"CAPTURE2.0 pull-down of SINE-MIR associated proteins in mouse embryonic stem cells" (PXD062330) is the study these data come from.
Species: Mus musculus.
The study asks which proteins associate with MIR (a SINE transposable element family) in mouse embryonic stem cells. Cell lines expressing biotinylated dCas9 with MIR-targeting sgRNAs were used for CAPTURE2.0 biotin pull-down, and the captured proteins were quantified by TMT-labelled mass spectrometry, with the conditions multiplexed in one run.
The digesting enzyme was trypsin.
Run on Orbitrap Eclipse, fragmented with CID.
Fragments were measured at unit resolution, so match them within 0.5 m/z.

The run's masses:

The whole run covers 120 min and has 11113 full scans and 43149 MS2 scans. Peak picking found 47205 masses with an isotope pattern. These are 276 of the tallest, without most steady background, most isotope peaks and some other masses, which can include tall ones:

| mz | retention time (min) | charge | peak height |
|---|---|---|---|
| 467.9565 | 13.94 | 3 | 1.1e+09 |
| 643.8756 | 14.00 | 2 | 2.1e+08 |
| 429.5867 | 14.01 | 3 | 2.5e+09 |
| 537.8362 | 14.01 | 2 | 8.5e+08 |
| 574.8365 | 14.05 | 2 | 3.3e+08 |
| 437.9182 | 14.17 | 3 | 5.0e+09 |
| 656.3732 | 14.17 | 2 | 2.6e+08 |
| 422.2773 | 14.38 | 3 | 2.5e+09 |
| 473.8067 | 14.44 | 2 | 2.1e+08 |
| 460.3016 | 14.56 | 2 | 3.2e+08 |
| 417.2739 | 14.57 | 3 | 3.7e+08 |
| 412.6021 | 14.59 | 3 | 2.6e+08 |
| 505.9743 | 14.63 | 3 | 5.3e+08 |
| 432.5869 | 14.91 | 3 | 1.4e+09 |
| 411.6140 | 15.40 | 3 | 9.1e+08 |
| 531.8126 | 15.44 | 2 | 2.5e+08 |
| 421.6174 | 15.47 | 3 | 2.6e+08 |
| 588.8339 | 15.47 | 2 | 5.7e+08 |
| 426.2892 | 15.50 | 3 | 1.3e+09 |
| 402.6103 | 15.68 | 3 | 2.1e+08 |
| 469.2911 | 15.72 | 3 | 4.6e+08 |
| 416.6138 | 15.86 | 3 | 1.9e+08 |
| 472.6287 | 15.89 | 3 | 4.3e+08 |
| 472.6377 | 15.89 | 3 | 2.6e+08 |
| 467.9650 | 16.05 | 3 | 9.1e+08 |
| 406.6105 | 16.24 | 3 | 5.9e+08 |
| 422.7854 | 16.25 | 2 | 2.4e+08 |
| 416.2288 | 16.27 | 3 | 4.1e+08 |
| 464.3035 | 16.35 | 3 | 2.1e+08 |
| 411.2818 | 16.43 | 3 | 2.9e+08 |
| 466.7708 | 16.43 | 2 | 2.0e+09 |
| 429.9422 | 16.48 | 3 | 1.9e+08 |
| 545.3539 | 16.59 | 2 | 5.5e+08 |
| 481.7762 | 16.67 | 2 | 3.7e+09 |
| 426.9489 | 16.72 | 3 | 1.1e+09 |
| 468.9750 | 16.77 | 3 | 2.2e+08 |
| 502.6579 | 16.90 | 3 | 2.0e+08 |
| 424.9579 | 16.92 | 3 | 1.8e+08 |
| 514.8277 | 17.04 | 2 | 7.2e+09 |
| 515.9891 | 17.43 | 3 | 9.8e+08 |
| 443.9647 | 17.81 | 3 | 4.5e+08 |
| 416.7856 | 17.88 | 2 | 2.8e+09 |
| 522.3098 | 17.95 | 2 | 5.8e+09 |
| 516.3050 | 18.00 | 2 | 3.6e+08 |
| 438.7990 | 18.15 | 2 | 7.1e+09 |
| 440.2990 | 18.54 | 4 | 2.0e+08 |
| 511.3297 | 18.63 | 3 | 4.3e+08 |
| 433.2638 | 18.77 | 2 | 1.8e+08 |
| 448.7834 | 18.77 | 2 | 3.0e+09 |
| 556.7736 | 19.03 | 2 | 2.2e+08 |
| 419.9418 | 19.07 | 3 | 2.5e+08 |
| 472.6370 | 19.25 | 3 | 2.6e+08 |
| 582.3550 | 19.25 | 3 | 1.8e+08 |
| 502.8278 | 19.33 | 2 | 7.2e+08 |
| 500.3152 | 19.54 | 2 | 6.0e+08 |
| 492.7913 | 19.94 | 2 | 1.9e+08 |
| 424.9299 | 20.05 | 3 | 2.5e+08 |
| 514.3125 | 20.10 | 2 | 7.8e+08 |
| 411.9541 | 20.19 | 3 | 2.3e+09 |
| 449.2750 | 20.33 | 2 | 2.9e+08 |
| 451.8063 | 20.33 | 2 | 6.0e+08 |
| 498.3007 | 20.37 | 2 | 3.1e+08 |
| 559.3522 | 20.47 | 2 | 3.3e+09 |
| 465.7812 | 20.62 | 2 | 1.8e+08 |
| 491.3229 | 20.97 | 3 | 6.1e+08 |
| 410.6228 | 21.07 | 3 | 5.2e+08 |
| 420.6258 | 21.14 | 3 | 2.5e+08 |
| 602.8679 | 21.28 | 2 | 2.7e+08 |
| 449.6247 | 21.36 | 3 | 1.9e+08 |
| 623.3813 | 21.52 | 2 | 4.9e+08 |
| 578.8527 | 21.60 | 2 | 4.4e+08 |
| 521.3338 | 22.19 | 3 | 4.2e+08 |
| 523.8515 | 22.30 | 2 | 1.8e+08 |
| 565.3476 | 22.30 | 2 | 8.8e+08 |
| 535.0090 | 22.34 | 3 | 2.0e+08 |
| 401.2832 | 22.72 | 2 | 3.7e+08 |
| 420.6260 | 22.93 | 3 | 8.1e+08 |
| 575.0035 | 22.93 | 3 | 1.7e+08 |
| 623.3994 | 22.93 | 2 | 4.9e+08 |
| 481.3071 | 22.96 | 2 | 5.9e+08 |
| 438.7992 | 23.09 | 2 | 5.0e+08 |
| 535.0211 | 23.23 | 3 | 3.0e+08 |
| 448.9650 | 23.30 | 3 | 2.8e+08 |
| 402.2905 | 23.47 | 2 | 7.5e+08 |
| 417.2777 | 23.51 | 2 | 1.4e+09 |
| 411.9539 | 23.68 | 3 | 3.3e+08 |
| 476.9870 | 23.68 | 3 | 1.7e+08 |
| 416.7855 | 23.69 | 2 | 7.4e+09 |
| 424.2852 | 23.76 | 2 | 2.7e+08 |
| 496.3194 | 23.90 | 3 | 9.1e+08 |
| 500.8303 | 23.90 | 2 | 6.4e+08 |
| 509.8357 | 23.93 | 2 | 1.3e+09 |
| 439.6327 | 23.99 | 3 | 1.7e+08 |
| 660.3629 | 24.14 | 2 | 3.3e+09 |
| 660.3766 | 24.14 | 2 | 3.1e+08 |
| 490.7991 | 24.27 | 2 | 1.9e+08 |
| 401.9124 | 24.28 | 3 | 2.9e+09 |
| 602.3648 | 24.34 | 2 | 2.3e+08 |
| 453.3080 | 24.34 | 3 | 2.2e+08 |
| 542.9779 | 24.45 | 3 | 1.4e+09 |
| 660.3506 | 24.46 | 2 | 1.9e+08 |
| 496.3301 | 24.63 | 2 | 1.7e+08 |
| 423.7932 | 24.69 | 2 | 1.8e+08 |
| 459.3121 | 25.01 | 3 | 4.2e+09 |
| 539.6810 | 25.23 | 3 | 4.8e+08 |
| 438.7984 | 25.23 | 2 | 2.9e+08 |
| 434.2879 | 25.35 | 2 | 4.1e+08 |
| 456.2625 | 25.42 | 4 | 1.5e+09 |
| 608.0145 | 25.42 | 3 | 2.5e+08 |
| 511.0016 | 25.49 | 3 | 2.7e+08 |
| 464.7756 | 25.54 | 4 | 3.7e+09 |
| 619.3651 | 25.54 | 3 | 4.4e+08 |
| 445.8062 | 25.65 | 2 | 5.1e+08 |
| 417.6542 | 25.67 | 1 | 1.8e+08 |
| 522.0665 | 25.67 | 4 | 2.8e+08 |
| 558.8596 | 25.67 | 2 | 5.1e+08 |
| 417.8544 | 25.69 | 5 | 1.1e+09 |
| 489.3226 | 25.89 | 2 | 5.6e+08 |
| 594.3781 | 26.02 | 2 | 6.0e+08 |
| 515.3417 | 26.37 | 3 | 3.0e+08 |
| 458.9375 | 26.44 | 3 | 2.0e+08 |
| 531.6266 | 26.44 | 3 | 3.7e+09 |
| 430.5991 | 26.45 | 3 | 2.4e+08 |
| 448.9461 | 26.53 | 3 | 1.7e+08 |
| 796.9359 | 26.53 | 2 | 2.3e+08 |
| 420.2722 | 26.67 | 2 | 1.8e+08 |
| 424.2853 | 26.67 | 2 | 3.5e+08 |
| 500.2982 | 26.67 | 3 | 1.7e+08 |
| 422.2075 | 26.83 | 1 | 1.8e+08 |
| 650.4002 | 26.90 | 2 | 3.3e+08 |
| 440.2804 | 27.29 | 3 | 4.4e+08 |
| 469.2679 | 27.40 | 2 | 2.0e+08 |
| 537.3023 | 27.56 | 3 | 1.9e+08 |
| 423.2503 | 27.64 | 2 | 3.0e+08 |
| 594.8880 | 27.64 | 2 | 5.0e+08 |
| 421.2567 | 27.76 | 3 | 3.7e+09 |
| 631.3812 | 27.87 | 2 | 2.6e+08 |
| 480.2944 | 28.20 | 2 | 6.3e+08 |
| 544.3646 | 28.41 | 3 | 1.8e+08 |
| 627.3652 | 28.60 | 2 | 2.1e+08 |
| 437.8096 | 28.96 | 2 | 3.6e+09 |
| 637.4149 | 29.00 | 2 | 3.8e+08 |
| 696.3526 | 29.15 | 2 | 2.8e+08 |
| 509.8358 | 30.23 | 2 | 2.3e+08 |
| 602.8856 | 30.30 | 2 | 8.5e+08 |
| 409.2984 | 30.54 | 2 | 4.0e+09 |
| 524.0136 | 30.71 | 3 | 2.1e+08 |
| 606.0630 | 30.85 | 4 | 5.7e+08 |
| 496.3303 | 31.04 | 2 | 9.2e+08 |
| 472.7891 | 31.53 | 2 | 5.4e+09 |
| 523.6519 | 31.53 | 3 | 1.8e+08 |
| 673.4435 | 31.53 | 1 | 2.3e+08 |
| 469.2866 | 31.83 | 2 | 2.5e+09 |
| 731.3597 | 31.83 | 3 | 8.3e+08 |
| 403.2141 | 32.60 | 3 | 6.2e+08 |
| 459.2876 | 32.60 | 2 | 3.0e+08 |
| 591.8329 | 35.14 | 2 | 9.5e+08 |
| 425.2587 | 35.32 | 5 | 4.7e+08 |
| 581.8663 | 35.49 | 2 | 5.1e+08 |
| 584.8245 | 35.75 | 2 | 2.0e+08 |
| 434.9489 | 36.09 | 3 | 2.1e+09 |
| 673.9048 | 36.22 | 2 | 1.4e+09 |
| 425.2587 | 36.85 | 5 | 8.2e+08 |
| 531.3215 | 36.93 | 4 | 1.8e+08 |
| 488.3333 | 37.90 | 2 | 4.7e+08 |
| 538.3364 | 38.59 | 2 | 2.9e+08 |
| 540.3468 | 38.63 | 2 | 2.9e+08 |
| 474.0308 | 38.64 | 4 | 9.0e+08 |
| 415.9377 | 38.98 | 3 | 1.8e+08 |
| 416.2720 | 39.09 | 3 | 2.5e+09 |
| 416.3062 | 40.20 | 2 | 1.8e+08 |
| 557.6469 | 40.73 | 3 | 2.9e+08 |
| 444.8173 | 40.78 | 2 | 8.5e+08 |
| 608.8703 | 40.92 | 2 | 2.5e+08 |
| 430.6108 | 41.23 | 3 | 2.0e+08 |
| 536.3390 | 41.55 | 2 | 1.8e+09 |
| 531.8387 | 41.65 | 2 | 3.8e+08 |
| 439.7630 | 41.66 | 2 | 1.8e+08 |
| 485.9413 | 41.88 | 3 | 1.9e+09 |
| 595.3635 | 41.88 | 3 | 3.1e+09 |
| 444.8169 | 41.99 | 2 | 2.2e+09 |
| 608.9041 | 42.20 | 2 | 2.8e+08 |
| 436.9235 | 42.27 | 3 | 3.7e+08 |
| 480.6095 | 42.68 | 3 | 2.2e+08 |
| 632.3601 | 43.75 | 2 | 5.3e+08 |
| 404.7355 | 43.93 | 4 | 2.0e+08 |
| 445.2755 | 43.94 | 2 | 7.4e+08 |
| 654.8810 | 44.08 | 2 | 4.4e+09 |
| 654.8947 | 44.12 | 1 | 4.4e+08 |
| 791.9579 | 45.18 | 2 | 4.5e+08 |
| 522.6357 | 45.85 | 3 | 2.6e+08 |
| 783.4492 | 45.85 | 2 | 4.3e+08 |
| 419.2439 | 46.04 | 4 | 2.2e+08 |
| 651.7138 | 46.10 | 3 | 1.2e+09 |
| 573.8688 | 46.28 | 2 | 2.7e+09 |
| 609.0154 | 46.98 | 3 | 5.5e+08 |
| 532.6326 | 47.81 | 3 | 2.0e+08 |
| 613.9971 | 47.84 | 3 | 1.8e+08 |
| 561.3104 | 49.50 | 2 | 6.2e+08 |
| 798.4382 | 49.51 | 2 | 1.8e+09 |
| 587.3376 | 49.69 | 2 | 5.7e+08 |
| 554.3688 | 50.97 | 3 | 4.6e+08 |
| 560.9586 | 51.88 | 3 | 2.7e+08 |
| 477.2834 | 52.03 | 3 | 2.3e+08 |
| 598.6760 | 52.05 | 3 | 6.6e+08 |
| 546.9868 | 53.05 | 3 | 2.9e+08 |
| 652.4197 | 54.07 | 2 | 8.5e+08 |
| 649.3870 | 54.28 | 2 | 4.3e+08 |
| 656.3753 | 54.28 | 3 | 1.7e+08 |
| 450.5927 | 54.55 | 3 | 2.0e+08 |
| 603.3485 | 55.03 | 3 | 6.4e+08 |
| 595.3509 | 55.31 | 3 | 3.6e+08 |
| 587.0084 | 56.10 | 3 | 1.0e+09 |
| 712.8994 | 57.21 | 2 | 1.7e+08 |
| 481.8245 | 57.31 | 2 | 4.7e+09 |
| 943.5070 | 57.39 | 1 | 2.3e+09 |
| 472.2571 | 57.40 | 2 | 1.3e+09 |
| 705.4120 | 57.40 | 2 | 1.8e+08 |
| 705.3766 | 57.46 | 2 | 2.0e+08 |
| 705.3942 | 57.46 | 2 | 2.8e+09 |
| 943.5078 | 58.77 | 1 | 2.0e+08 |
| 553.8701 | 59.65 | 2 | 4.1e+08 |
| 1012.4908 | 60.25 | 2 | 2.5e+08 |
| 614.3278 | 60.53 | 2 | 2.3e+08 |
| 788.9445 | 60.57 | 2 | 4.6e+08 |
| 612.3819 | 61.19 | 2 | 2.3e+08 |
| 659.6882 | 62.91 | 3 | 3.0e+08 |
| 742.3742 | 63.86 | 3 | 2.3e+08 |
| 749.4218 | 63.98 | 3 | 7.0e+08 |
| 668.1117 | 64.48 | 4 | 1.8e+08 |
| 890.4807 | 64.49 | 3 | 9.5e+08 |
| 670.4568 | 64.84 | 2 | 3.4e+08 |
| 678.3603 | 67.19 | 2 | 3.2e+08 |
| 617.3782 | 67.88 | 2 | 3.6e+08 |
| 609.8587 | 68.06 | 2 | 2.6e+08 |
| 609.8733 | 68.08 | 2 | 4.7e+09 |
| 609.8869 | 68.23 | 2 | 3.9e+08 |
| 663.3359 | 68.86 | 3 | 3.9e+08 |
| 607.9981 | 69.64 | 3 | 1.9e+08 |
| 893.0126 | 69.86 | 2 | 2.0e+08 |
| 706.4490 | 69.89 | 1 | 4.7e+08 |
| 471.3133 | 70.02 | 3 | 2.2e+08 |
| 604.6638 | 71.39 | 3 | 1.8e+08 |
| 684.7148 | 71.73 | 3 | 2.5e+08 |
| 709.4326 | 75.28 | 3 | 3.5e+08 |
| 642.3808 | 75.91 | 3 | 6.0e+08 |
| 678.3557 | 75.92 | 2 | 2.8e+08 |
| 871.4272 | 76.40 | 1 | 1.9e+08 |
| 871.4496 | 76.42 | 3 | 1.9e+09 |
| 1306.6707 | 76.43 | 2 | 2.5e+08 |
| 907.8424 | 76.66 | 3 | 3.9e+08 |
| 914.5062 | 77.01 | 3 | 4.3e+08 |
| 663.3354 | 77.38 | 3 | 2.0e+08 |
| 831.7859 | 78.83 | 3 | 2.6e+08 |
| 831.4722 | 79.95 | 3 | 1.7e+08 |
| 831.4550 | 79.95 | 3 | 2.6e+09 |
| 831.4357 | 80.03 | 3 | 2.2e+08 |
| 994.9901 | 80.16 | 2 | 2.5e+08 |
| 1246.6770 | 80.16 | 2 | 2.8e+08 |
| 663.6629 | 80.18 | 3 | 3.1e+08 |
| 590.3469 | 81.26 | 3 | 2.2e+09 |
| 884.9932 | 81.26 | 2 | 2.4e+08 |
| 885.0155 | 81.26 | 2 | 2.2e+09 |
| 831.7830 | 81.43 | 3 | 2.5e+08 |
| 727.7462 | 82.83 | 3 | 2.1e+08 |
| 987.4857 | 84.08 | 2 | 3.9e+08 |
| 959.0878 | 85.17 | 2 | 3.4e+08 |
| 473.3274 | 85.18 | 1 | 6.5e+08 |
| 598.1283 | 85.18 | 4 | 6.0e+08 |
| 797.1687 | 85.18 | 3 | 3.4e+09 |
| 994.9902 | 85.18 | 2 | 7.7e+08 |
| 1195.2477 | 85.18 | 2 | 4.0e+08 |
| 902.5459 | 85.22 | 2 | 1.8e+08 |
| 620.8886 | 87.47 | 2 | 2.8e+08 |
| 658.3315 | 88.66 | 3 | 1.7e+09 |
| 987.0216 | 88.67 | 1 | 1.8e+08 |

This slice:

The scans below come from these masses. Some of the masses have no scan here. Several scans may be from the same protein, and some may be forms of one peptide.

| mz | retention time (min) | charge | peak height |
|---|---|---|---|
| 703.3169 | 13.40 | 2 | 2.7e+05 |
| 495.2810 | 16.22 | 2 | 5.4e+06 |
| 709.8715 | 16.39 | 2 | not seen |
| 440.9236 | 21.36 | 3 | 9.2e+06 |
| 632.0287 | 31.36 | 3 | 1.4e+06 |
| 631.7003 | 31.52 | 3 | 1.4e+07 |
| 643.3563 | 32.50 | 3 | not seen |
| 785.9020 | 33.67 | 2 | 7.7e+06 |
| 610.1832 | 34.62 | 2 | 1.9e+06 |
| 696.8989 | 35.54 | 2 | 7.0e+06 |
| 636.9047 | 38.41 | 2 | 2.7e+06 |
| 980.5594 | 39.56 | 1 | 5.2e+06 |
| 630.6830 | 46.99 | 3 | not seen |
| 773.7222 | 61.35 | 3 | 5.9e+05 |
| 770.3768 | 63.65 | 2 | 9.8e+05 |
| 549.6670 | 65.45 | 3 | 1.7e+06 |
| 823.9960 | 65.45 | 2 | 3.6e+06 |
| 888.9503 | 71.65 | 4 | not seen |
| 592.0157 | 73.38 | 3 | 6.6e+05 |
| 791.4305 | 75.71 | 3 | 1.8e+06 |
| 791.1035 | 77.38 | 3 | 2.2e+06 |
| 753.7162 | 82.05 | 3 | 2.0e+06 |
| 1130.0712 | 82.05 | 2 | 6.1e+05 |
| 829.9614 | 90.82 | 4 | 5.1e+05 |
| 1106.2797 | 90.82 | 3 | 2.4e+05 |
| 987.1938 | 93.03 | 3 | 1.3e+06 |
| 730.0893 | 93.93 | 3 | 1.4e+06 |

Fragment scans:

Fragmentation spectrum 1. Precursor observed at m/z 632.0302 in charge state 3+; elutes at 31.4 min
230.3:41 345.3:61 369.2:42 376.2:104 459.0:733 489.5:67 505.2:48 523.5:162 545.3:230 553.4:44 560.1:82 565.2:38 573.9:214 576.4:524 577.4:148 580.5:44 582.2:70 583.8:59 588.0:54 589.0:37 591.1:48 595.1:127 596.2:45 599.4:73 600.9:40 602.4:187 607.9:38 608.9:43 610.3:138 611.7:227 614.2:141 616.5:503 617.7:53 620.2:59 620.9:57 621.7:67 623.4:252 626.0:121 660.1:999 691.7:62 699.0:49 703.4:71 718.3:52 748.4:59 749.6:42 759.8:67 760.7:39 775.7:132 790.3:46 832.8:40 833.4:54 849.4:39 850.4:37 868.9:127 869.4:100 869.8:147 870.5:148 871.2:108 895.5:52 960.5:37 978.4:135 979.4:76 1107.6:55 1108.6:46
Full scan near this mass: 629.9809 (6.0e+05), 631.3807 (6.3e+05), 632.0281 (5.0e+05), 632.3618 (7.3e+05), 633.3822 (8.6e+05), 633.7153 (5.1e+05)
First choice: (+229.16)-DK(+229.16)VDETGN(+0.98)SLK(+229.16) (99%)
Annotation: 345.3 (b1) | 376.2 (y1) | 459.0 (b4^2+) | 523.5 (b5^2+) | 573.9 (b6^2+) | 576.4 (y3) | 577.4 (y3 M+1) | 602.4 (b7^2+) | 626.0 (precursor-H2O^3+) | 660.1 (b8^2+) | 703.4 (b9^2+) | 748.4 (y5) | 759.8 (b10^2+) | 775.7 (y10^2+) | 849.4 (y6) | 978.4 (y7) | 979.4 (y7 M+1)

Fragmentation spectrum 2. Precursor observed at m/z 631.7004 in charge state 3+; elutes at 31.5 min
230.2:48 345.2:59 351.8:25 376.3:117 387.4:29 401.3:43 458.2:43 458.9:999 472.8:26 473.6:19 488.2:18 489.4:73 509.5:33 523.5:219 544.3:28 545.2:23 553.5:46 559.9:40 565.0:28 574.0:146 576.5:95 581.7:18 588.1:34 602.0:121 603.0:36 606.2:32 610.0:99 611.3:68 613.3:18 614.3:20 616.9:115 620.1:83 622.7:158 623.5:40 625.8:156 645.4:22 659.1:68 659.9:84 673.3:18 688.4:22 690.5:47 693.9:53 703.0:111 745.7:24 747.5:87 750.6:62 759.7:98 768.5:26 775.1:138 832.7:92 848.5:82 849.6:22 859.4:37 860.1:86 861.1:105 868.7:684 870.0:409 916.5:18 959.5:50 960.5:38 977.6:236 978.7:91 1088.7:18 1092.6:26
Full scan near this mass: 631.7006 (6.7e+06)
Against scan 1, this peptide measures about 0.99 Da lighter. The peaks in common include that scan's b1, b4^2+, b5^2+, b6^2+, b9^2+, b10^2+, y1 and y3.
First choice: (+229.16)-DK(+229.16)VDETGNSLK(+229.16) (99%)
Annotation: 345.2 (b1) | 351.8 (b2^2+) | 376.3 (y1) | 401.3 (b3^2+) | 458.9 (b4^2+) | 523.5 (b5^2+) | 574.0 (b6^2+) | 576.5 (y3) | 625.8 (precursor-H2O^3+) | 690.5 (y4) | 693.9 (b9-H2O^2+) | 703.0 (b9^2+) | 747.5 (y5) | 759.7 (b10^2+) | 775.1 (y10^2+) | 848.5 (y6) | 849.6 (y6 M+1) | 916.5 (b4) | 959.5 (y7-H2O) | 960.5 (y7-H2O M+1) | 977.6 (y7) | 978.7 (y7 M+1) | 1092.6 (y8)

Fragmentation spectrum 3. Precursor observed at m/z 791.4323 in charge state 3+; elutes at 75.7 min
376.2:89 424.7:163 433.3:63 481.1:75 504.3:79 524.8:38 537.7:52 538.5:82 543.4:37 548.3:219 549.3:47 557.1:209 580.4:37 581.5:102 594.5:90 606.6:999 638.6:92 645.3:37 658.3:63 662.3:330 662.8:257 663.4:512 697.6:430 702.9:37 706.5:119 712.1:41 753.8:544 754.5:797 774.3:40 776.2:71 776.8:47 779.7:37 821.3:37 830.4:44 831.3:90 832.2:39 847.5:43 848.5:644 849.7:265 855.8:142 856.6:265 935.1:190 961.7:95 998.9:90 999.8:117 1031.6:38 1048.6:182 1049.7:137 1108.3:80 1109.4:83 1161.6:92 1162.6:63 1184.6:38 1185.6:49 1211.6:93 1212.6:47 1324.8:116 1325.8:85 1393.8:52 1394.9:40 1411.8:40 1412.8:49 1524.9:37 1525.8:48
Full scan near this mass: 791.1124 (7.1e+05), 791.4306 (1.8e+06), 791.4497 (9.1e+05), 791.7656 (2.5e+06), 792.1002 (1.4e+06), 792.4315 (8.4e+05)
First choice: (+229.16)-VTIDPENNVISIWNN(+0.98)GK(+229.16) (98%)
Annotation: 376.2 (y1) | 424.7 (y5^2+) | 433.3 (y2) | 524.8 (y7^2+) | 543.4 (b3) | 548.3 (y3) | 549.3 (y3 M+1) | 557.1 (b8^2+) | 581.5 (y8^2+) | 606.6 (b9^2+) | 645.3 (y4-NH3) | 658.3 (b4) | 662.3 (y4) | 697.6 (b11-H2O^2+) | 706.5 (b11^2+) | 753.8 (b12-H2O^2+) | 831.3 (y5-NH3) | 832.2 (y5-NH3 M+1) | 848.5 (y5) | 849.7 (y5 M+1) | 855.8 (b13^2+) | 961.7 (y6 or b15-H2O^2+) | 998.9 (b16^2+ or b7) | 1031.6 (y7-NH3) | 1048.6 (y7) | 1049.7 (y7 M+1) | 1161.6 (y8) | 1162.6 (y8 M+1) | 1211.6 (b9) | 1212.6 (b9 M+1) | 1324.8 (b10) | 1325.8 (b10 M+1) | 1393.8 (b11-H2O) | 1394.9 (b11-H2O M+1) | 1411.8 (b11) | 1524.9 (b12)

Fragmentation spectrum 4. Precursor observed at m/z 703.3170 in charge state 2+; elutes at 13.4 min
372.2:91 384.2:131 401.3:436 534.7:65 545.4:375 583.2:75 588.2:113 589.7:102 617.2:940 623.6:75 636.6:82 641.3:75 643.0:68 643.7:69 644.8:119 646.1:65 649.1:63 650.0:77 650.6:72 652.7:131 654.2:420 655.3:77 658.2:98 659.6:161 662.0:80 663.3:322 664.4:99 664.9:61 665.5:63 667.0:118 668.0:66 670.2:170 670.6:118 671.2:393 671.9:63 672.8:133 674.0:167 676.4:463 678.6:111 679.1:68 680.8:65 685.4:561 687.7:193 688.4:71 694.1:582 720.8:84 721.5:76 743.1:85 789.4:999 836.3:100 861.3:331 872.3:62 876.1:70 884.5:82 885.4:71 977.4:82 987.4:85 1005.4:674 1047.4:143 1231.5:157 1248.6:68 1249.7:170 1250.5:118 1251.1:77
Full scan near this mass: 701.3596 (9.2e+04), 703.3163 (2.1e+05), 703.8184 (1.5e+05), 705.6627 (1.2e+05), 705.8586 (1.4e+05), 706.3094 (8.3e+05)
First choice: (+229.16)-EADEDSEPER (99%)
Annotation: 384.2 (y3-NH3) | 401.3 (y3) | 545.4 (b3) | 617.2 (y5) | 694.1 (precursor-H2O^2+) | 789.4 (b5) | 861.3 (y7) | 977.4 (a7) | 987.4 (b7-H2O) | 1005.4 (b7) | 1047.4 (y9) | 1231.5 (b9)

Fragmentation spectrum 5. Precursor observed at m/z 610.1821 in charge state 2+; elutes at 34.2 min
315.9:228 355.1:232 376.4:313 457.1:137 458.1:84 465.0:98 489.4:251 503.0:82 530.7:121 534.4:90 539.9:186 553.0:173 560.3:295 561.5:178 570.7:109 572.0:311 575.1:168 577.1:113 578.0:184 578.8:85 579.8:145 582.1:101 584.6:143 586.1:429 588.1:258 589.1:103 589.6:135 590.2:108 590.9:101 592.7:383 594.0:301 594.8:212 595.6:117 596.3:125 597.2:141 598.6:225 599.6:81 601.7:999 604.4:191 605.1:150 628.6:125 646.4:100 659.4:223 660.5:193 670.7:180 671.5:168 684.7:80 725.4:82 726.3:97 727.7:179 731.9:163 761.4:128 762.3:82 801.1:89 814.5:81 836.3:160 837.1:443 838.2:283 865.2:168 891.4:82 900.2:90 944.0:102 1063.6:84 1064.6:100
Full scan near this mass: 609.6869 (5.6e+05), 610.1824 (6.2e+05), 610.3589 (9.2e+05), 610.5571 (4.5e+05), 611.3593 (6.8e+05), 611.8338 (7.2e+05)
First choice: unknown

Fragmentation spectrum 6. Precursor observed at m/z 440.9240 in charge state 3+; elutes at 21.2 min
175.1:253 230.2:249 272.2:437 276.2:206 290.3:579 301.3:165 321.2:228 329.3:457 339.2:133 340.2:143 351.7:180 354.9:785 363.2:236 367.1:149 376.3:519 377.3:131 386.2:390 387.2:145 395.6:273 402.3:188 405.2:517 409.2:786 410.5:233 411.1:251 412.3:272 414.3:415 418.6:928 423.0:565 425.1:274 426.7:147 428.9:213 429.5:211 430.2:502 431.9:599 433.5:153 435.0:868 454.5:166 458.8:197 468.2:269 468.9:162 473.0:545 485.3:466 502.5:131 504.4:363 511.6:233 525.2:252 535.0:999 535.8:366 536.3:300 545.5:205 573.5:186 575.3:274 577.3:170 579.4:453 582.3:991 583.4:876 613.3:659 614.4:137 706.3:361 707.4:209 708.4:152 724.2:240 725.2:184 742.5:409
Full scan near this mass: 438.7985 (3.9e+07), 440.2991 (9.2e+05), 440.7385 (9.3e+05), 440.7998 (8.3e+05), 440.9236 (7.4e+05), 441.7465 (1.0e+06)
First choice: (+229.16)-VIHEQVNPR (99%)
Annotation: 175.1 (y1) | 272.2 (y2) | 290.3 (b3^2+) | 301.3 (a1) | 329.3 (b1) | 354.9 (b4^2+) | 386.2 (y3) | 387.2 (y3 M+1) | 414.3 (a2) | 418.6 (b5^2+) | 435.0 (precursor-H2O^3+) | 485.3 (y4) | 525.2 (b7^2+) | 579.4 (b3) | 613.3 (y5) | 614.4 (y5 M+1) | 742.5 (y6)

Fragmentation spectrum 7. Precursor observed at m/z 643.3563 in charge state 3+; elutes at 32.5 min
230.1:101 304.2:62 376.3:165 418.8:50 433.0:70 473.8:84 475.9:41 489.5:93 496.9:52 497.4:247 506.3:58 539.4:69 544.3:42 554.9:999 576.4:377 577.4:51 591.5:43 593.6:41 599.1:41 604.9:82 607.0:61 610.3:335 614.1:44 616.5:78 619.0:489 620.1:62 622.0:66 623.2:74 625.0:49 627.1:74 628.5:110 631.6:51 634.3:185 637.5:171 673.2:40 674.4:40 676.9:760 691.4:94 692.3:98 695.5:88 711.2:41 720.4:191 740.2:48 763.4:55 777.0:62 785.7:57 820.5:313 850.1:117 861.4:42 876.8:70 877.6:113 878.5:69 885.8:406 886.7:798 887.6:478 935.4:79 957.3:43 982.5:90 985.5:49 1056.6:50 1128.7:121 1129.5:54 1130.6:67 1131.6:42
First choice: (+229.16)-K(+229.16)NYEDEDSLK(+229.16) (99%)
Annotation: 376.3 (y1) | 489.5 (y2) | 497.4 (b4^2+) | 554.9 (b5^2+) | 576.4 (y3) | 577.4 (y3 M+1) | 637.5 (precursor-H2O^3+) | 676.9 (b7^2+) | 691.4 (y4) | 720.4 (b8^2+) | 777.0 (b9^2+) | 820.5 (y5) | 935.4 (y6)

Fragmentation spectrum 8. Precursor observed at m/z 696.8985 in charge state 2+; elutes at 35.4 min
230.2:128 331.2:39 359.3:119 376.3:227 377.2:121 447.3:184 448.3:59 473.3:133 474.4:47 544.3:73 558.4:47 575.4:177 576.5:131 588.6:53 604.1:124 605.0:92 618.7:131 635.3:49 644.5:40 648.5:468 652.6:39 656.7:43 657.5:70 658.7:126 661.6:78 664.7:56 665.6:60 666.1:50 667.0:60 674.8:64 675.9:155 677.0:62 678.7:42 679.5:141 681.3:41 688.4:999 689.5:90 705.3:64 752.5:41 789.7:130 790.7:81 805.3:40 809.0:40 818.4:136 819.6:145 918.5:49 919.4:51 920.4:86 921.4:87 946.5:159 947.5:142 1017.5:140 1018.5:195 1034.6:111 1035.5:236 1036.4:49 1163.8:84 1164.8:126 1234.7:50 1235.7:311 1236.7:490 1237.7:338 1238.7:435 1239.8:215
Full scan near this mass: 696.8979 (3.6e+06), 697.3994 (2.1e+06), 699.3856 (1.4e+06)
First choice: (+229.16)-ENMTLQAK(+229.16) (99%)
Annotation: 331.2 (a1) | 359.3 (b1) | 376.3 (y1) | 447.3 (y2) | 448.3 (y2 M+1) | 473.3 (b2) | 474.4 (b2 M+1) | 558.4 (y3-NH3) | 575.4 (y3) | 705.3 (b4) | 818.4 (b5) | 918.5 (a6) | 946.5 (b6) | 1017.5 (b7) | 1034.6 (y7)

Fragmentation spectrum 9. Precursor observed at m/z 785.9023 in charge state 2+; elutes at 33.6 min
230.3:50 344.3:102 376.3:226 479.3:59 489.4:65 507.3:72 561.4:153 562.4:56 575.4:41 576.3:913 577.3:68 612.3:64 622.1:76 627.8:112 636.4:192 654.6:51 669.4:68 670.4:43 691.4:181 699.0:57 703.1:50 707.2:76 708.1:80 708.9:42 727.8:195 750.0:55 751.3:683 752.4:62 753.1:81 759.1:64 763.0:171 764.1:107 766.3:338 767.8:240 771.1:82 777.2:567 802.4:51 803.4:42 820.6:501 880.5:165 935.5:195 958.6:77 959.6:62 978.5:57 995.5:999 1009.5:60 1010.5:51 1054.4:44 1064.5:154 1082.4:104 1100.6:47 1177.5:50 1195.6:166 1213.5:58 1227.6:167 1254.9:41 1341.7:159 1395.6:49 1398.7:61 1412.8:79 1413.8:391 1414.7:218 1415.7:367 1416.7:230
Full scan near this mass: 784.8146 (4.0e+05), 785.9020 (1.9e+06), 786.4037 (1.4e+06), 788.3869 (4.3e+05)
Compared with scan 7, the neutral mass is about 357.26 Da lighter. Recurring here: scan 7's y1, y2, y3, y4, y5 and y6.
First choice: (+229.16)-NYEDEDSLK(+229.16) (99%)
Annotation: 344.3 (b1) | 376.3 (y1) | 479.3 (a2) | 489.4 (y2) | 507.3 (b2) | 576.3 (y3) | 577.3 (y3 M+1) | 636.4 (b3) | 691.4 (y4) | 751.3 (b4) | 752.4 (b4 M+1) | 777.2 (precursor-H2O^2+) | 802.4 (y5-H2O) | 820.6 (y5) | 880.5 (b5) | 935.5 (y6) | 978.5 (b6-NH3) | 995.5 (b6) | 1054.4 (a7) | 1064.5 (y7) | 1082.4 (b7) | 1177.5 (b8-H2O) | 1195.6 (b8) | 1227.6 (y8)

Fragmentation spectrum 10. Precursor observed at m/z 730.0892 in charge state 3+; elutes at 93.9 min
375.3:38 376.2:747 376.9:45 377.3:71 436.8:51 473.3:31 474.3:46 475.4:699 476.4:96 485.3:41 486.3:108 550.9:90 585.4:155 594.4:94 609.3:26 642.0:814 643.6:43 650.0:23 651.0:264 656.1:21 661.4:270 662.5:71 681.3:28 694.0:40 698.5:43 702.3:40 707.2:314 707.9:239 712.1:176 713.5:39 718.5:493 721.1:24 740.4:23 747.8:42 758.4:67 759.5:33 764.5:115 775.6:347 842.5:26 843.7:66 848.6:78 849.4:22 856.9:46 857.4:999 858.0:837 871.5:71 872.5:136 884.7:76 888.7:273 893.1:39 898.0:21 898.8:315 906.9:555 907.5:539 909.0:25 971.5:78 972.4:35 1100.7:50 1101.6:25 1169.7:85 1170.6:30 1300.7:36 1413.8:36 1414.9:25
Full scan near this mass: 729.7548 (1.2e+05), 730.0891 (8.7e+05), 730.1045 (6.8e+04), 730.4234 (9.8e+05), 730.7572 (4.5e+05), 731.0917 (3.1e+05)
First choice: (+229.16)-AAIGC(+57.02)GIVESILNWVK(+229.16) (99%)
Annotation: 376.2 (y1) | 475.4 (y2) | 476.4 (y2 M+1) | 485.3 (b3) | 486.3 (b8^2+) | 550.9 (b9^2+) | 585.4 (b10-H2O^2+) | 594.4 (b10^2+) | 609.3 (y8^2+) | 642.0 (b11-H2O^2+) | 651.0 (b11^2+) | 661.4 (y3) | 662.5 (y3 M+1) | 698.5 (b12-H2O^2+) | 702.3 (b5) | 707.2 (b12^2+) | 764.5 (b13^2+) | 775.6 (y4) | 857.4 (b14^2+) | 871.5 (y5-NH3) | 872.5 (b7) | 888.7 (y5) | 898.0 (b15-H2O^2+) | 906.9 (b15^2+) | 909.0 (y14^2+) | 971.5 (b8) | 972.4 (b8 M+1) | 1100.7 (b9) | 1101.6 (b9 M+1) | 1169.7 (b10-H2O) | 1170.6 (b10-H2O M+1) | 1300.7 (b11) | 1413.8 (b12) | 1414.9 (b12 M+1)

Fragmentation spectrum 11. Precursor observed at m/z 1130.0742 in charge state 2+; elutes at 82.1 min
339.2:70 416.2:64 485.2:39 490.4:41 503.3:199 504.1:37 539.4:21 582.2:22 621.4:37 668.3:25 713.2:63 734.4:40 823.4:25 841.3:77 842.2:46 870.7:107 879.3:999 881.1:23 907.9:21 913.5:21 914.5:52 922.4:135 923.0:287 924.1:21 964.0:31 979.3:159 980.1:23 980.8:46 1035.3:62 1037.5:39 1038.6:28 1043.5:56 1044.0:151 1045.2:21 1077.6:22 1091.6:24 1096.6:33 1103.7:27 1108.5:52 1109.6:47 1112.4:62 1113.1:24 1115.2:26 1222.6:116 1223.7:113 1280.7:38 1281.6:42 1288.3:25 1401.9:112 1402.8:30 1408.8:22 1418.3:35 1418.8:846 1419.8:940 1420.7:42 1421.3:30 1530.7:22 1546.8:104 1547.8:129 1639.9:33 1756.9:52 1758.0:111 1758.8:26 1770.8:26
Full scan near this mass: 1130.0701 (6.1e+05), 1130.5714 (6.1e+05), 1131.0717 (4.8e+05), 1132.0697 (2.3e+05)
First choice: (+42.01)-MELSPLQPVNENMLMNK(+229.16) (99%)
Annotation: 416.2 (b3) | 485.2 (b4-H2O) | 490.4 (y2) | 503.3 (b4) | 504.1 (b4 M+1) | 582.2 (b5-H2O) | 621.4 (y3) | 713.2 (b6) | 734.4 (y4) | 823.4 (b7-H2O) | 841.3 (b7) | 842.2 (b7 M+1) | 879.3 (y13^2+) | 922.4 (y14^2+) | 979.3 (y15^2+ or y6) | 1037.5 (b9) | 1038.6 (b9 M+1) | 1044.0 (y16^2+) | 1091.6 (y7-NH3) | 1108.5 (y7) | 1222.6 (y8) | 1223.7 (y8 M+1) | 1280.7 (b11) | 1418.8 (y10) | 1419.8 (y10 M+1) | 1546.8 (y11) | 1756.9 (y13)

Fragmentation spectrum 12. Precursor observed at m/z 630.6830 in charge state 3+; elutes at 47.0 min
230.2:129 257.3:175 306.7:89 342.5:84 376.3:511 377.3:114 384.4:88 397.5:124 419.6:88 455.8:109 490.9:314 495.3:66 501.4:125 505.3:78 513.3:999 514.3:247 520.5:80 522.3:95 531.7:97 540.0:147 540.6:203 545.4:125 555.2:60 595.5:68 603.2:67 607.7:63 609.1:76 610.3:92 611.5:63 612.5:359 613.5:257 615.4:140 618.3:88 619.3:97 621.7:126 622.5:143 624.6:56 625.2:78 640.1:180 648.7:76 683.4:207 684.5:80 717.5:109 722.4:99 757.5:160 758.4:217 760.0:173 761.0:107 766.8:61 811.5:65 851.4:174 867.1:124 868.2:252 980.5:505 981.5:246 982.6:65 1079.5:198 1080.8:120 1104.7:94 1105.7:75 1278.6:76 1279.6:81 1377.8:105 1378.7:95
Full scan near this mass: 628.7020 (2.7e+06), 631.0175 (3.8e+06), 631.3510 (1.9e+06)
First choice: (+229.16)-EYLSEEVQAVHK(+229.16) (99%)
Annotation: 257.3 (y2^2+) | 306.7 (y3^2+) | 342.5 (y4^2+) | 376.3 (y1) | 377.3 (y1 M+1) | 455.8 (y6^2+) | 490.9 (b6^2+) | 495.3 (y2-H2O) | 513.3 (y2) | 514.3 (y2 M+1) | 520.5 (y7^2+) | 522.3 (b2) | 540.6 (b7^2+) | 612.5 (y3) | 640.1 (b9^2+) | 683.4 (y4) | 684.5 (y4 M+1) | 722.4 (b4) | 811.5 (y5) | 851.4 (b5) | 980.5 (b6) | 981.5 (b6 M+1) | 1079.5 (b7) | 1278.6 (b9) | 1377.8 (b10) | 1378.7 (b10 M+1)

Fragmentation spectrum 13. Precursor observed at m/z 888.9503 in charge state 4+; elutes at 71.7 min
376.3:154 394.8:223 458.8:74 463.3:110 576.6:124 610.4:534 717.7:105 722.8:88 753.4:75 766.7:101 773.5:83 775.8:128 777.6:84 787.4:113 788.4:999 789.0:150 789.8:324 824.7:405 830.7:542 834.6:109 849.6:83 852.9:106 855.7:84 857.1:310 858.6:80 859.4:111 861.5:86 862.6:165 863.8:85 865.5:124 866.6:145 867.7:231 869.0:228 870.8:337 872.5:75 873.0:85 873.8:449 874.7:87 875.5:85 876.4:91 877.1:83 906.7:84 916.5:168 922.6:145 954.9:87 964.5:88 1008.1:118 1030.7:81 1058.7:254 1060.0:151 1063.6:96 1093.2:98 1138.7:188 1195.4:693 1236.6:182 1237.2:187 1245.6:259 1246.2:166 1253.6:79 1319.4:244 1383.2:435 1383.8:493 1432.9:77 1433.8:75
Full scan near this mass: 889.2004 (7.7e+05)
First choice: (+229.16)-AGDM(+15.99)ELK(+229.16)PFSGEDYTC(+57.02)ITFQPDLSK(+229.16) (99%)
Annotation: 376.3 (y1) | 394.8 (y5^2+) | 458.8 (y6^2+) | 463.3 (y2) | 576.6 (y3) | 610.4 (b7^2+) | 775.8 (b10^2+) | 788.4 (y5) | 862.6 (b6) | 863.8 (b6 M+1) | 869.0 (b12^2+) | 916.5 (y6) | 1008.1 (b14^2+) | 1058.7 (b15^2+) | 1063.6 (y7) | 1138.7 (b16^2+) | 1195.4 (b17^2+) | 1236.6 (b18-H2O^2+) | 1245.6 (b18^2+) | 1319.4 (b19^2+) | 1383.2 (b20^2+)

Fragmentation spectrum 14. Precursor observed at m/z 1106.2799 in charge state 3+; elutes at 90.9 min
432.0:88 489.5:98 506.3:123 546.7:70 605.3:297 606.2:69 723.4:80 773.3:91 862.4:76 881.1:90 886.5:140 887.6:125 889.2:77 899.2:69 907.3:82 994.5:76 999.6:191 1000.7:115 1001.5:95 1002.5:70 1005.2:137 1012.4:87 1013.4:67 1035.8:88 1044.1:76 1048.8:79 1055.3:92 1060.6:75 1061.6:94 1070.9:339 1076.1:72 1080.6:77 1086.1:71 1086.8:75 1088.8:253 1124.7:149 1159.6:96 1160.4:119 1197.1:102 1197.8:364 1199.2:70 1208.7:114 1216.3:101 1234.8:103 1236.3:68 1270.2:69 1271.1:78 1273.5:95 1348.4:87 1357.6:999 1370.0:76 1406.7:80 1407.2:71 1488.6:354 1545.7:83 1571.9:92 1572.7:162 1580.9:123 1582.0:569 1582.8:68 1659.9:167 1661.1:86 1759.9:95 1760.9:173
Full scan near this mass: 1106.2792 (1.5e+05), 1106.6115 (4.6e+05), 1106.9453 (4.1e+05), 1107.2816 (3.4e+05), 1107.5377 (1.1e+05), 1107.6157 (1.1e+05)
First choice: (+229.16)-IYVPALIFGQLLTSSNYDDDEK(+229.16)K(+229.16) (99%)
Annotation: 432.0 (y3^2+) | 489.5 (y4^2+) | 506.3 (b2) | 546.7 (y5^2+) | 605.3 (b3) | 606.2 (b3 M+1) | 773.3 (b5) | 862.4 (y3) | 886.5 (b6) | 999.6 (b7) | 1000.7 (b7 M+1) | 1086.1 (y15^2+) | 1159.6 (y16^2+) | 1216.3 (y17^2+) | 1406.7 (y21^2+) | 1571.9 (y9) | 1759.9 (y11)

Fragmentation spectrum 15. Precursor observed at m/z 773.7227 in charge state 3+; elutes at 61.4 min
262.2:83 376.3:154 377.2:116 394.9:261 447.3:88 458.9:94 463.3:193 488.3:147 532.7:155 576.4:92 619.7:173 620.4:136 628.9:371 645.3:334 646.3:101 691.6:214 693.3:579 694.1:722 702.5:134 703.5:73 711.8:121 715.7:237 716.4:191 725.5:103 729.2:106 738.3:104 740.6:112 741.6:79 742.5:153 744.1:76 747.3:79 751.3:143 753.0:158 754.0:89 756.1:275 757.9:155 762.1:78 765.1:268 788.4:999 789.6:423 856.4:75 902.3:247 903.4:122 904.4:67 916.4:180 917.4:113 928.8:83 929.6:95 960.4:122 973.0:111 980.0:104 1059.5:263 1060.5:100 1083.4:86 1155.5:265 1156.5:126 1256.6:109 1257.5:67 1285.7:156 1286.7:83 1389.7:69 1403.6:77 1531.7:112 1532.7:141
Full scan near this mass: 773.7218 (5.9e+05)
Relative to scan 13, the neutral mass is about 1233.63 Da lighter. Recurring here: that scan's y1, y2, y3, y5, y5^2+, y6 and y6^2+. Shifted by that mass, divided by the ion's charge: that scan's b18^2+ to 628.9 (b9^2+ here), b19^2+ to 702.5 (b10^2+ here).
First choice: (+229.16)-SGEDYTC(+57.02)ITFQPDLSK(+229.16) (99%)
Annotation: 376.3 (y1) | 394.9 (y5^2+) | 458.9 (y6^2+) | 463.3 (y2) | 576.4 (y3) | 628.9 (b9^2+) | 693.3 (b10-H2O^2+) | 702.5 (b10^2+) | 788.4 (y5) | 789.6 (y5 M+1) | 916.4 (y6) | 917.4 (y6 M+1) | 928.8 (b14^2+) | 1155.5 (b8) | 1156.5 (b8 M+1) | 1256.6 (b9) | 1257.5 (b9 M+1) | 1403.6 (b10) | 1531.7 (b11)

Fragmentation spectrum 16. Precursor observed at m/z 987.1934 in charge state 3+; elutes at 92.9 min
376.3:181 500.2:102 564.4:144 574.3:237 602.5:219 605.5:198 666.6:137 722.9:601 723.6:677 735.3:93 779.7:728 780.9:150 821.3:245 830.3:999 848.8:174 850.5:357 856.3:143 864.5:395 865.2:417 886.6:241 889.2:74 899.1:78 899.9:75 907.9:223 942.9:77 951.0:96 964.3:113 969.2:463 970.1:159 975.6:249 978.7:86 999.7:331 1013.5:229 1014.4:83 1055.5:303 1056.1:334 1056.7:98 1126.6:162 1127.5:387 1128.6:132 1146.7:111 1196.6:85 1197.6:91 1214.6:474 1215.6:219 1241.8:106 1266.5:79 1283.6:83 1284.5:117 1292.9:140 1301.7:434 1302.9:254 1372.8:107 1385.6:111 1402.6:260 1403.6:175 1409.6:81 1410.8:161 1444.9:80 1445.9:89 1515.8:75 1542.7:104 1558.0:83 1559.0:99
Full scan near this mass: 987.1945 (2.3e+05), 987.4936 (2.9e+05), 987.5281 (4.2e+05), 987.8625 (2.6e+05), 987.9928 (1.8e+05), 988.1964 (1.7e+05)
Compared with scan 14, the neutral mass is about 357.26 Da lighter. Shared peaks include that scan's b3, b6 and b7. Moved by the same mass: that scan's y9 to 1214.6 (y8 here), y11 to 1402.6 (y10 here).
First choice: (+229.16)-IYVPALIFGQLLTSSNYDDDEK(+229.16) (99%)
Annotation: 376.3 (y1) | 564.4 (y7^2+) | 605.5 (b3) | 722.9 (b11^2+) | 735.3 (y4) | 779.7 (b12^2+) | 821.3 (b13-H2O^2+) | 830.3 (b13^2+) | 850.5 (y5) | 864.5 (b14-H2O^2+) | 886.6 (b6) | 999.7 (b7) | 1013.5 (y6) | 1014.4 (y6 M+1) | 1056.1 (b17^2+) | 1127.5 (y7) | 1128.6 (y7 M+1) | 1146.7 (b8) | 1196.6 (y8-H2O) | 1197.6 (y8-NH3) | 1214.6 (y8) | 1215.6 (y8 M+1) | 1283.6 (y9-H2O or b21-H2O^2+) | 1292.9 (b21^2+) | 1301.7 (y9) | 1302.9 (y9 M+1) | 1385.6 (y10-NH3) | 1402.6 (y10) | 1403.6 (y10 M+1) | 1444.9 (b11) | 1445.9 (b11 M+1) | 1515.8 (y11) | 1558.0 (b12) | 1559.0 (b12 M+1)

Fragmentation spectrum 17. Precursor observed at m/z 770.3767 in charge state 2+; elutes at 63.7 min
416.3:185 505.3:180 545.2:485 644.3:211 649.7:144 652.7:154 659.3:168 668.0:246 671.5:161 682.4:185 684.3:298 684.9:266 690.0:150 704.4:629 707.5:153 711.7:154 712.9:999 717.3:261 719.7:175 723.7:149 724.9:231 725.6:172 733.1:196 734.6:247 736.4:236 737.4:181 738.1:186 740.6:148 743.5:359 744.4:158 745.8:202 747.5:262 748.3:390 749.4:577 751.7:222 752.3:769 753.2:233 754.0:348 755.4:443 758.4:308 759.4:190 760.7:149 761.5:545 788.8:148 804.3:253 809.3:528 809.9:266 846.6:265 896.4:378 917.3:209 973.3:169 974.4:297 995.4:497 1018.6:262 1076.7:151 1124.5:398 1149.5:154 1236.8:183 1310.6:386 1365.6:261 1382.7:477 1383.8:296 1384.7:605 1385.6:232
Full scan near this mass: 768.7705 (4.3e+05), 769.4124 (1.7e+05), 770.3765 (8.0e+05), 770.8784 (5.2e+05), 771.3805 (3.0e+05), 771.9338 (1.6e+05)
First choice: (+229.16)-WEVC(+57.02)LTMSER (99%)
Annotation: 416.3 (b1) | 545.2 (b2) | 644.3 (b3) | 736.4 (y6) | 761.5 (precursor-H2O^2+) | 804.3 (b4) | 896.4 (y7) | 917.3 (b5) | 995.4 (y8) | 1018.6 (b6) | 1124.5 (y9) | 1149.5 (b7) | 1365.6 (b9)

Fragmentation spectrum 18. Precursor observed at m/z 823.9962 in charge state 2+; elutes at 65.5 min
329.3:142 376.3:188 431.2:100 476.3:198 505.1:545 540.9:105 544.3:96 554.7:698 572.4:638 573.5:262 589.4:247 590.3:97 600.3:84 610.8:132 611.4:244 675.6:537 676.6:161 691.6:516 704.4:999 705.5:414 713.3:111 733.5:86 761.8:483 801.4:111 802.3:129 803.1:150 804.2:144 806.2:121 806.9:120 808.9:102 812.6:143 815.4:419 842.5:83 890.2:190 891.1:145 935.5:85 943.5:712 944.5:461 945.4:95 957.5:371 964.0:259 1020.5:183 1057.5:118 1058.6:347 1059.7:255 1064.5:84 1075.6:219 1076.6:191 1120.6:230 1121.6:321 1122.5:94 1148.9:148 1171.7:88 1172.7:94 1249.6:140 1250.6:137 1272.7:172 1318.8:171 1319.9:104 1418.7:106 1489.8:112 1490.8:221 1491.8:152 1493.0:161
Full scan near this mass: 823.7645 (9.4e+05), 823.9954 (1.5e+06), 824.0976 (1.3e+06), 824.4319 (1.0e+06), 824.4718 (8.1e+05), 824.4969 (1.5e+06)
First choice: (+229.16)-VFLN(+0.98)GNSLPVK(+229.16) (99%)
Annotation: 329.3 (b1) | 376.3 (y1) | 476.3 (b2) | 572.4 (y3) | 573.5 (y3 M+1) | 589.4 (b3) | 590.3 (b3 M+1) | 704.4 (b4) | 705.5 (b4 M+1) | 815.4 (precursor-H2O^2+) | 943.5 (y7) | 944.5 (y7 M+1) | 1057.5 (b8-H2O) | 1058.6 (y8) | 1059.7 (y8 M+1) | 1075.6 (b8) | 1171.7 (y9) | 1172.7 (b9) | 1318.8 (y10) | 1319.9 (y10 M+1)

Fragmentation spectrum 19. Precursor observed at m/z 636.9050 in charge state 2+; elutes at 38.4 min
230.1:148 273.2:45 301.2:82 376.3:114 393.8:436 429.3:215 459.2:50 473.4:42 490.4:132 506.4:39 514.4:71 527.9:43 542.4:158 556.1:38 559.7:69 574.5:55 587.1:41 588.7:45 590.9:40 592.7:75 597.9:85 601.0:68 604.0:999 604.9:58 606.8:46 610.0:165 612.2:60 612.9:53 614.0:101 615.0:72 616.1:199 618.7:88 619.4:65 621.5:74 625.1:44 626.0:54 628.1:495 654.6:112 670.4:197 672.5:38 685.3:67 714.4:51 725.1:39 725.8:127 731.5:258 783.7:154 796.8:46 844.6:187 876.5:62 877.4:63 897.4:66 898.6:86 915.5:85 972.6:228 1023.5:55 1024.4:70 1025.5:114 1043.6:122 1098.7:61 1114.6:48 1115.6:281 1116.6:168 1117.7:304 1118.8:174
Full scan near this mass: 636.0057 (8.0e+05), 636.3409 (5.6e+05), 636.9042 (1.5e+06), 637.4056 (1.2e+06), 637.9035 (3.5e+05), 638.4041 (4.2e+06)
First choice: (+229.16)-AQIQLNK(+229.16) (99%)
Annotation: 273.2 (a1) | 301.2 (b1) | 376.3 (y1) | 429.3 (b2) | 473.4 (y2-NH3) | 490.4 (y2) | 514.4 (a3) | 542.4 (b3) | 628.1 (precursor-H2O^2+) | 670.4 (b4) | 714.4 (y4-NH3) | 731.5 (y4) | 783.7 (b5) | 844.6 (y5) | 897.4 (b6) | 972.6 (y6)

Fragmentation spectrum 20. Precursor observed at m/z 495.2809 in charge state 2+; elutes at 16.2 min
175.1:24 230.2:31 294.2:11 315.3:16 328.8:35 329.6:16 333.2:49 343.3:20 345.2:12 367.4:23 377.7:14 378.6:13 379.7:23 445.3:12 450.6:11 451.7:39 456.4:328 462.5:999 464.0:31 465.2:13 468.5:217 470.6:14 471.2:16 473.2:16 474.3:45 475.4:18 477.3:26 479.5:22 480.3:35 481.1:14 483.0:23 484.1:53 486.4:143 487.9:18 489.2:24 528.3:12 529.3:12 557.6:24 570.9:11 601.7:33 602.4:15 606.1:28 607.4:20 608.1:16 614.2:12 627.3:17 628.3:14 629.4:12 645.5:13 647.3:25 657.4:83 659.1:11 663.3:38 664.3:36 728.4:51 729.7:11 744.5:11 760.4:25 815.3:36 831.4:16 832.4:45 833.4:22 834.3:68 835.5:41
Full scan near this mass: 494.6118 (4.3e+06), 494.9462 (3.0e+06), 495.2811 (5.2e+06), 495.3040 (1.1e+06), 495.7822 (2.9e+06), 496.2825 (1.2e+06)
First choice: (+229.16)-IANEASR (90%)
Annotation: 175.1 (y1) | 333.2 (y3) | 462.5 (y4) | 486.4 (precursor-H2O^2+) | 647.3 (y6) | 657.4 (b4) | 728.4 (b5)

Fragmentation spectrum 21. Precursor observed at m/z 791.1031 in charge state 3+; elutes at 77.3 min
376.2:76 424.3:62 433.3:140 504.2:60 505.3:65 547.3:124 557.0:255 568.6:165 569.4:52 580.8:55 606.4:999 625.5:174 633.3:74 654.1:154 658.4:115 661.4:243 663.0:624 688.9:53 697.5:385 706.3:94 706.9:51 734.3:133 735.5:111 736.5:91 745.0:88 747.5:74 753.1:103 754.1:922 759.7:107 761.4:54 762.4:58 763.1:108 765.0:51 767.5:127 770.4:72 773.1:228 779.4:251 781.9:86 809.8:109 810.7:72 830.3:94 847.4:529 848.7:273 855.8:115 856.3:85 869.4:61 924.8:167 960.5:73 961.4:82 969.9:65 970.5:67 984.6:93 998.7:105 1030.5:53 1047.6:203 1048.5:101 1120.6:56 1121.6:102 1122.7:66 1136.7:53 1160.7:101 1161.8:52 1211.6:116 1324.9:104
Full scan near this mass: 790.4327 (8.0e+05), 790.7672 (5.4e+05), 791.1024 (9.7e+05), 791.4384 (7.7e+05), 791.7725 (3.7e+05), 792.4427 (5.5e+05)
Against scan 3, the neutral mass is about 0.99 Da lighter. Shared peaks include that scan's b9, b9^2+, b10, b11^2+, b13^2+, y1, y2 and y5^2+.
First choice: (+229.16)-VTIDPENNVISIWNNGK(+229.16) (99%)
Annotation: 376.2 (y1) | 424.3 (y5^2+) | 433.3 (y2) | 547.3 (y3) | 557.0 (b8^2+) | 580.8 (y8^2+) | 606.4 (b9^2+) | 658.4 (b4) | 661.4 (y4) | 663.0 (b10^2+) | 697.5 (b11-H2O^2+) | 706.3 (b11^2+) | 754.1 (b12-H2O^2+) | 763.1 (b12^2+) | 847.4 (y5) | 856.3 (b13^2+) | 960.5 (y6) | 998.7 (b16^2+) | 1030.5 (y7-NH3) | 1047.6 (y7) | 1048.5 (y7 M+1) | 1160.7 (y8) | 1161.8 (y8 M+1) | 1211.6 (b9) | 1324.9 (b10)

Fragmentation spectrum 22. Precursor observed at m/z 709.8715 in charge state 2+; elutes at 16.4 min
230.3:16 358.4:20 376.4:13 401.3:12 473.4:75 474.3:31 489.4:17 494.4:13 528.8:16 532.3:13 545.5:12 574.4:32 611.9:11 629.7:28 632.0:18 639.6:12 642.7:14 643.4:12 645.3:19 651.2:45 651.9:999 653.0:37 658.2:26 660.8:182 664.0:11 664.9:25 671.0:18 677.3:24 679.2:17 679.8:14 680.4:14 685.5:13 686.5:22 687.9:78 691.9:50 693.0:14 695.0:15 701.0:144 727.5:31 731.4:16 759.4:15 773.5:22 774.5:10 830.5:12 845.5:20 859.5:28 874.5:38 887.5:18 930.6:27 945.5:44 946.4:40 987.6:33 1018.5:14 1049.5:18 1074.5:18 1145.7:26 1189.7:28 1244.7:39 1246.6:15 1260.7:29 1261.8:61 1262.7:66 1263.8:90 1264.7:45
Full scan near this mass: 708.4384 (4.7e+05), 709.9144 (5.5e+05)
First choice: (+229.16)-GNMQAQQSAVR (99%)
Annotation: 660.8 (b4) | 701.0 (precursor-H2O^2+) | 859.5 (b6) | 987.6 (b7) | 1145.7 (b9) | 1244.7 (b10)

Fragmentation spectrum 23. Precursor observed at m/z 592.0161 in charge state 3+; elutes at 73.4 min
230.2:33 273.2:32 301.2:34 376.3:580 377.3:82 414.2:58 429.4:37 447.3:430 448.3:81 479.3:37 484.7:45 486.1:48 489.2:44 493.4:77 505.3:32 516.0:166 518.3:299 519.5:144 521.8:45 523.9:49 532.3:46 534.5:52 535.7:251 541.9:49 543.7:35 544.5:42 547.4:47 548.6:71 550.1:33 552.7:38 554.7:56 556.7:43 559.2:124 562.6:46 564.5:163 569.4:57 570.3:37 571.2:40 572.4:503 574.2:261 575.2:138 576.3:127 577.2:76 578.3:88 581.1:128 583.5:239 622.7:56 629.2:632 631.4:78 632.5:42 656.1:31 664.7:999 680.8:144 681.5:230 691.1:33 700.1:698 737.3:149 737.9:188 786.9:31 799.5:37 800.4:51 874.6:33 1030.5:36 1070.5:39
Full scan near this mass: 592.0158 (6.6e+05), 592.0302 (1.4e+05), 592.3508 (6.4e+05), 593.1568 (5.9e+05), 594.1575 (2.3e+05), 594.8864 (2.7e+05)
First choice: (+229.16)-TEEELQAILAAK(+229.16) (85%); else other (15%)
Annotation: 376.3 (y1) | 377.3 (y1 M+1) | 429.4 (y2-H2O) | 447.3 (y2) | 448.3 (y2 M+1) | 516.0 (b7^2+) | 518.3 (y3) | 572.4 (b8^2+) | 629.2 (b9^2+) | 631.4 (y4) | 632.5 (y4 M+1) | 664.7 (b10^2+) | 700.1 (b11^2+) | 1030.5 (b7)

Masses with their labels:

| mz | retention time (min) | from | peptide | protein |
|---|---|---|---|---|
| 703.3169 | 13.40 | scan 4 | (+229.16)-EADEDSEPER | Usp39 |
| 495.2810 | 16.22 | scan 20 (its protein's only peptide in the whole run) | (+229.16)-IANEASR | H2bc21 (rests on one peptide) |
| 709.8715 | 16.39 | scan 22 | (+229.16)-GNMQAQQSAVR | Ppan |
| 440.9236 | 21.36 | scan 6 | (+229.16)-VIHEQVNPR | Top2a |
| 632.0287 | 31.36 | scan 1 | (+229.16)-DK(+229.16)VDETGN(+0.98)SLK(+229.16) | Top2a |
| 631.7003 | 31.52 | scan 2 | (+229.16)-DK(+229.16)VDETGNSLK(+229.16) | Top2a |
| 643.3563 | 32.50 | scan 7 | (+229.16)-K(+229.16)NYEDEDSLK(+229.16) | Top2a |
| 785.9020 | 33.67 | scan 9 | (+229.16)-NYEDEDSLK(+229.16) | Top2a |
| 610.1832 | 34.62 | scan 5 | not assigned | - |
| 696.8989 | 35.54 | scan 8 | (+229.16)-ENMTLQAK(+229.16) | Top2a |
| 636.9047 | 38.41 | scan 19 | (+229.16)-AQIQLNK(+229.16) | Top2a |
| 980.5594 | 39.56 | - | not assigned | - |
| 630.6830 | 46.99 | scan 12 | (+229.16)-EYLSEEVQAVHK(+229.16) | Usp39 |
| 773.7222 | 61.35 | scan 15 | (+229.16)-SGEDYTC(+57.02)ITFQPDLSK(+229.16) | Top2a |
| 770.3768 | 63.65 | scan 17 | (+229.16)-WEVC(+57.02)LTMSER | Top2a |
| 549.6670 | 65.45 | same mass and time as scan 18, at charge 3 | (+229.16)-VFLN(+0.98)GNSLPVK(+229.16) | Top2a |
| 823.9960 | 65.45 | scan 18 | (+229.16)-VFLN(+0.98)GNSLPVK(+229.16) | Top2a |
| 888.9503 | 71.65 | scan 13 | (+229.16)-AGDM(+15.99)ELK(+229.16)PFSGEDYTC(+57.02)ITFQPDLSK(+229.16) | Top2a |
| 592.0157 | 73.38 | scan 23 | (+229.16)-TEEELQAILAAK(+229.16) | Ppan |
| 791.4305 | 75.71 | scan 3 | (+229.16)-VTIDPENNVISIWNN(+0.98)GK(+229.16) | Top2a |
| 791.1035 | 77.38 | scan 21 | (+229.16)-VTIDPENNVISIWNNGK(+229.16) | Top2a |
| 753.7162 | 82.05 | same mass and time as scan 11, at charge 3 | (+42.01)-MELSPLQPVNENMLMNK(+229.16) | Top2a |
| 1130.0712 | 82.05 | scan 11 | (+42.01)-MELSPLQPVNENMLMNK(+229.16) | Top2a |
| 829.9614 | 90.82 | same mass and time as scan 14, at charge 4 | (+229.16)-IYVPALIFGQLLTSSNYDDDEK(+229.16)K(+229.16) | Top2a |
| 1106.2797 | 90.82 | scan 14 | (+229.16)-IYVPALIFGQLLTSSNYDDDEK(+229.16)K(+229.16) | Top2a |
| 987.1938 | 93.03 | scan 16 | (+229.16)-IYVPALIFGQLLTSSNYDDDEK(+229.16) | Top2a |
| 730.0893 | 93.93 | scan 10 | (+229.16)-AAIGC(+57.02)GIVESILNWVK(+229.16) | Top2a |

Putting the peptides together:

- Scans 1, 2, 3, 6, 7, 8, 9, 10, 11, 13, 14, 15, 16, 17, 18, 19 and 21: 15 peptides of DNA topoisomerase 2-alpha (Top2a, Q01320). These scans cover residues 1-17, 106-122, 134-156, 200-224, 254-264, 276-305, 378-385, 400-415, 418-424 and 519-528 of its 1528 residues.
- Scans 4 and 12: 2 peptides of Ubiquitin carboxyl-terminal hydrolase 39 (Usp39, Q3TIX9). These scans cover residues 76-85 and 481-492 of its 564 residues.
- Scans 22 and 23: 2 peptides of Suppressor of SWI4 1 homolog (Ppan, Q91YU8). These scans cover residues 261-271 and 304-315 of its 470 residues.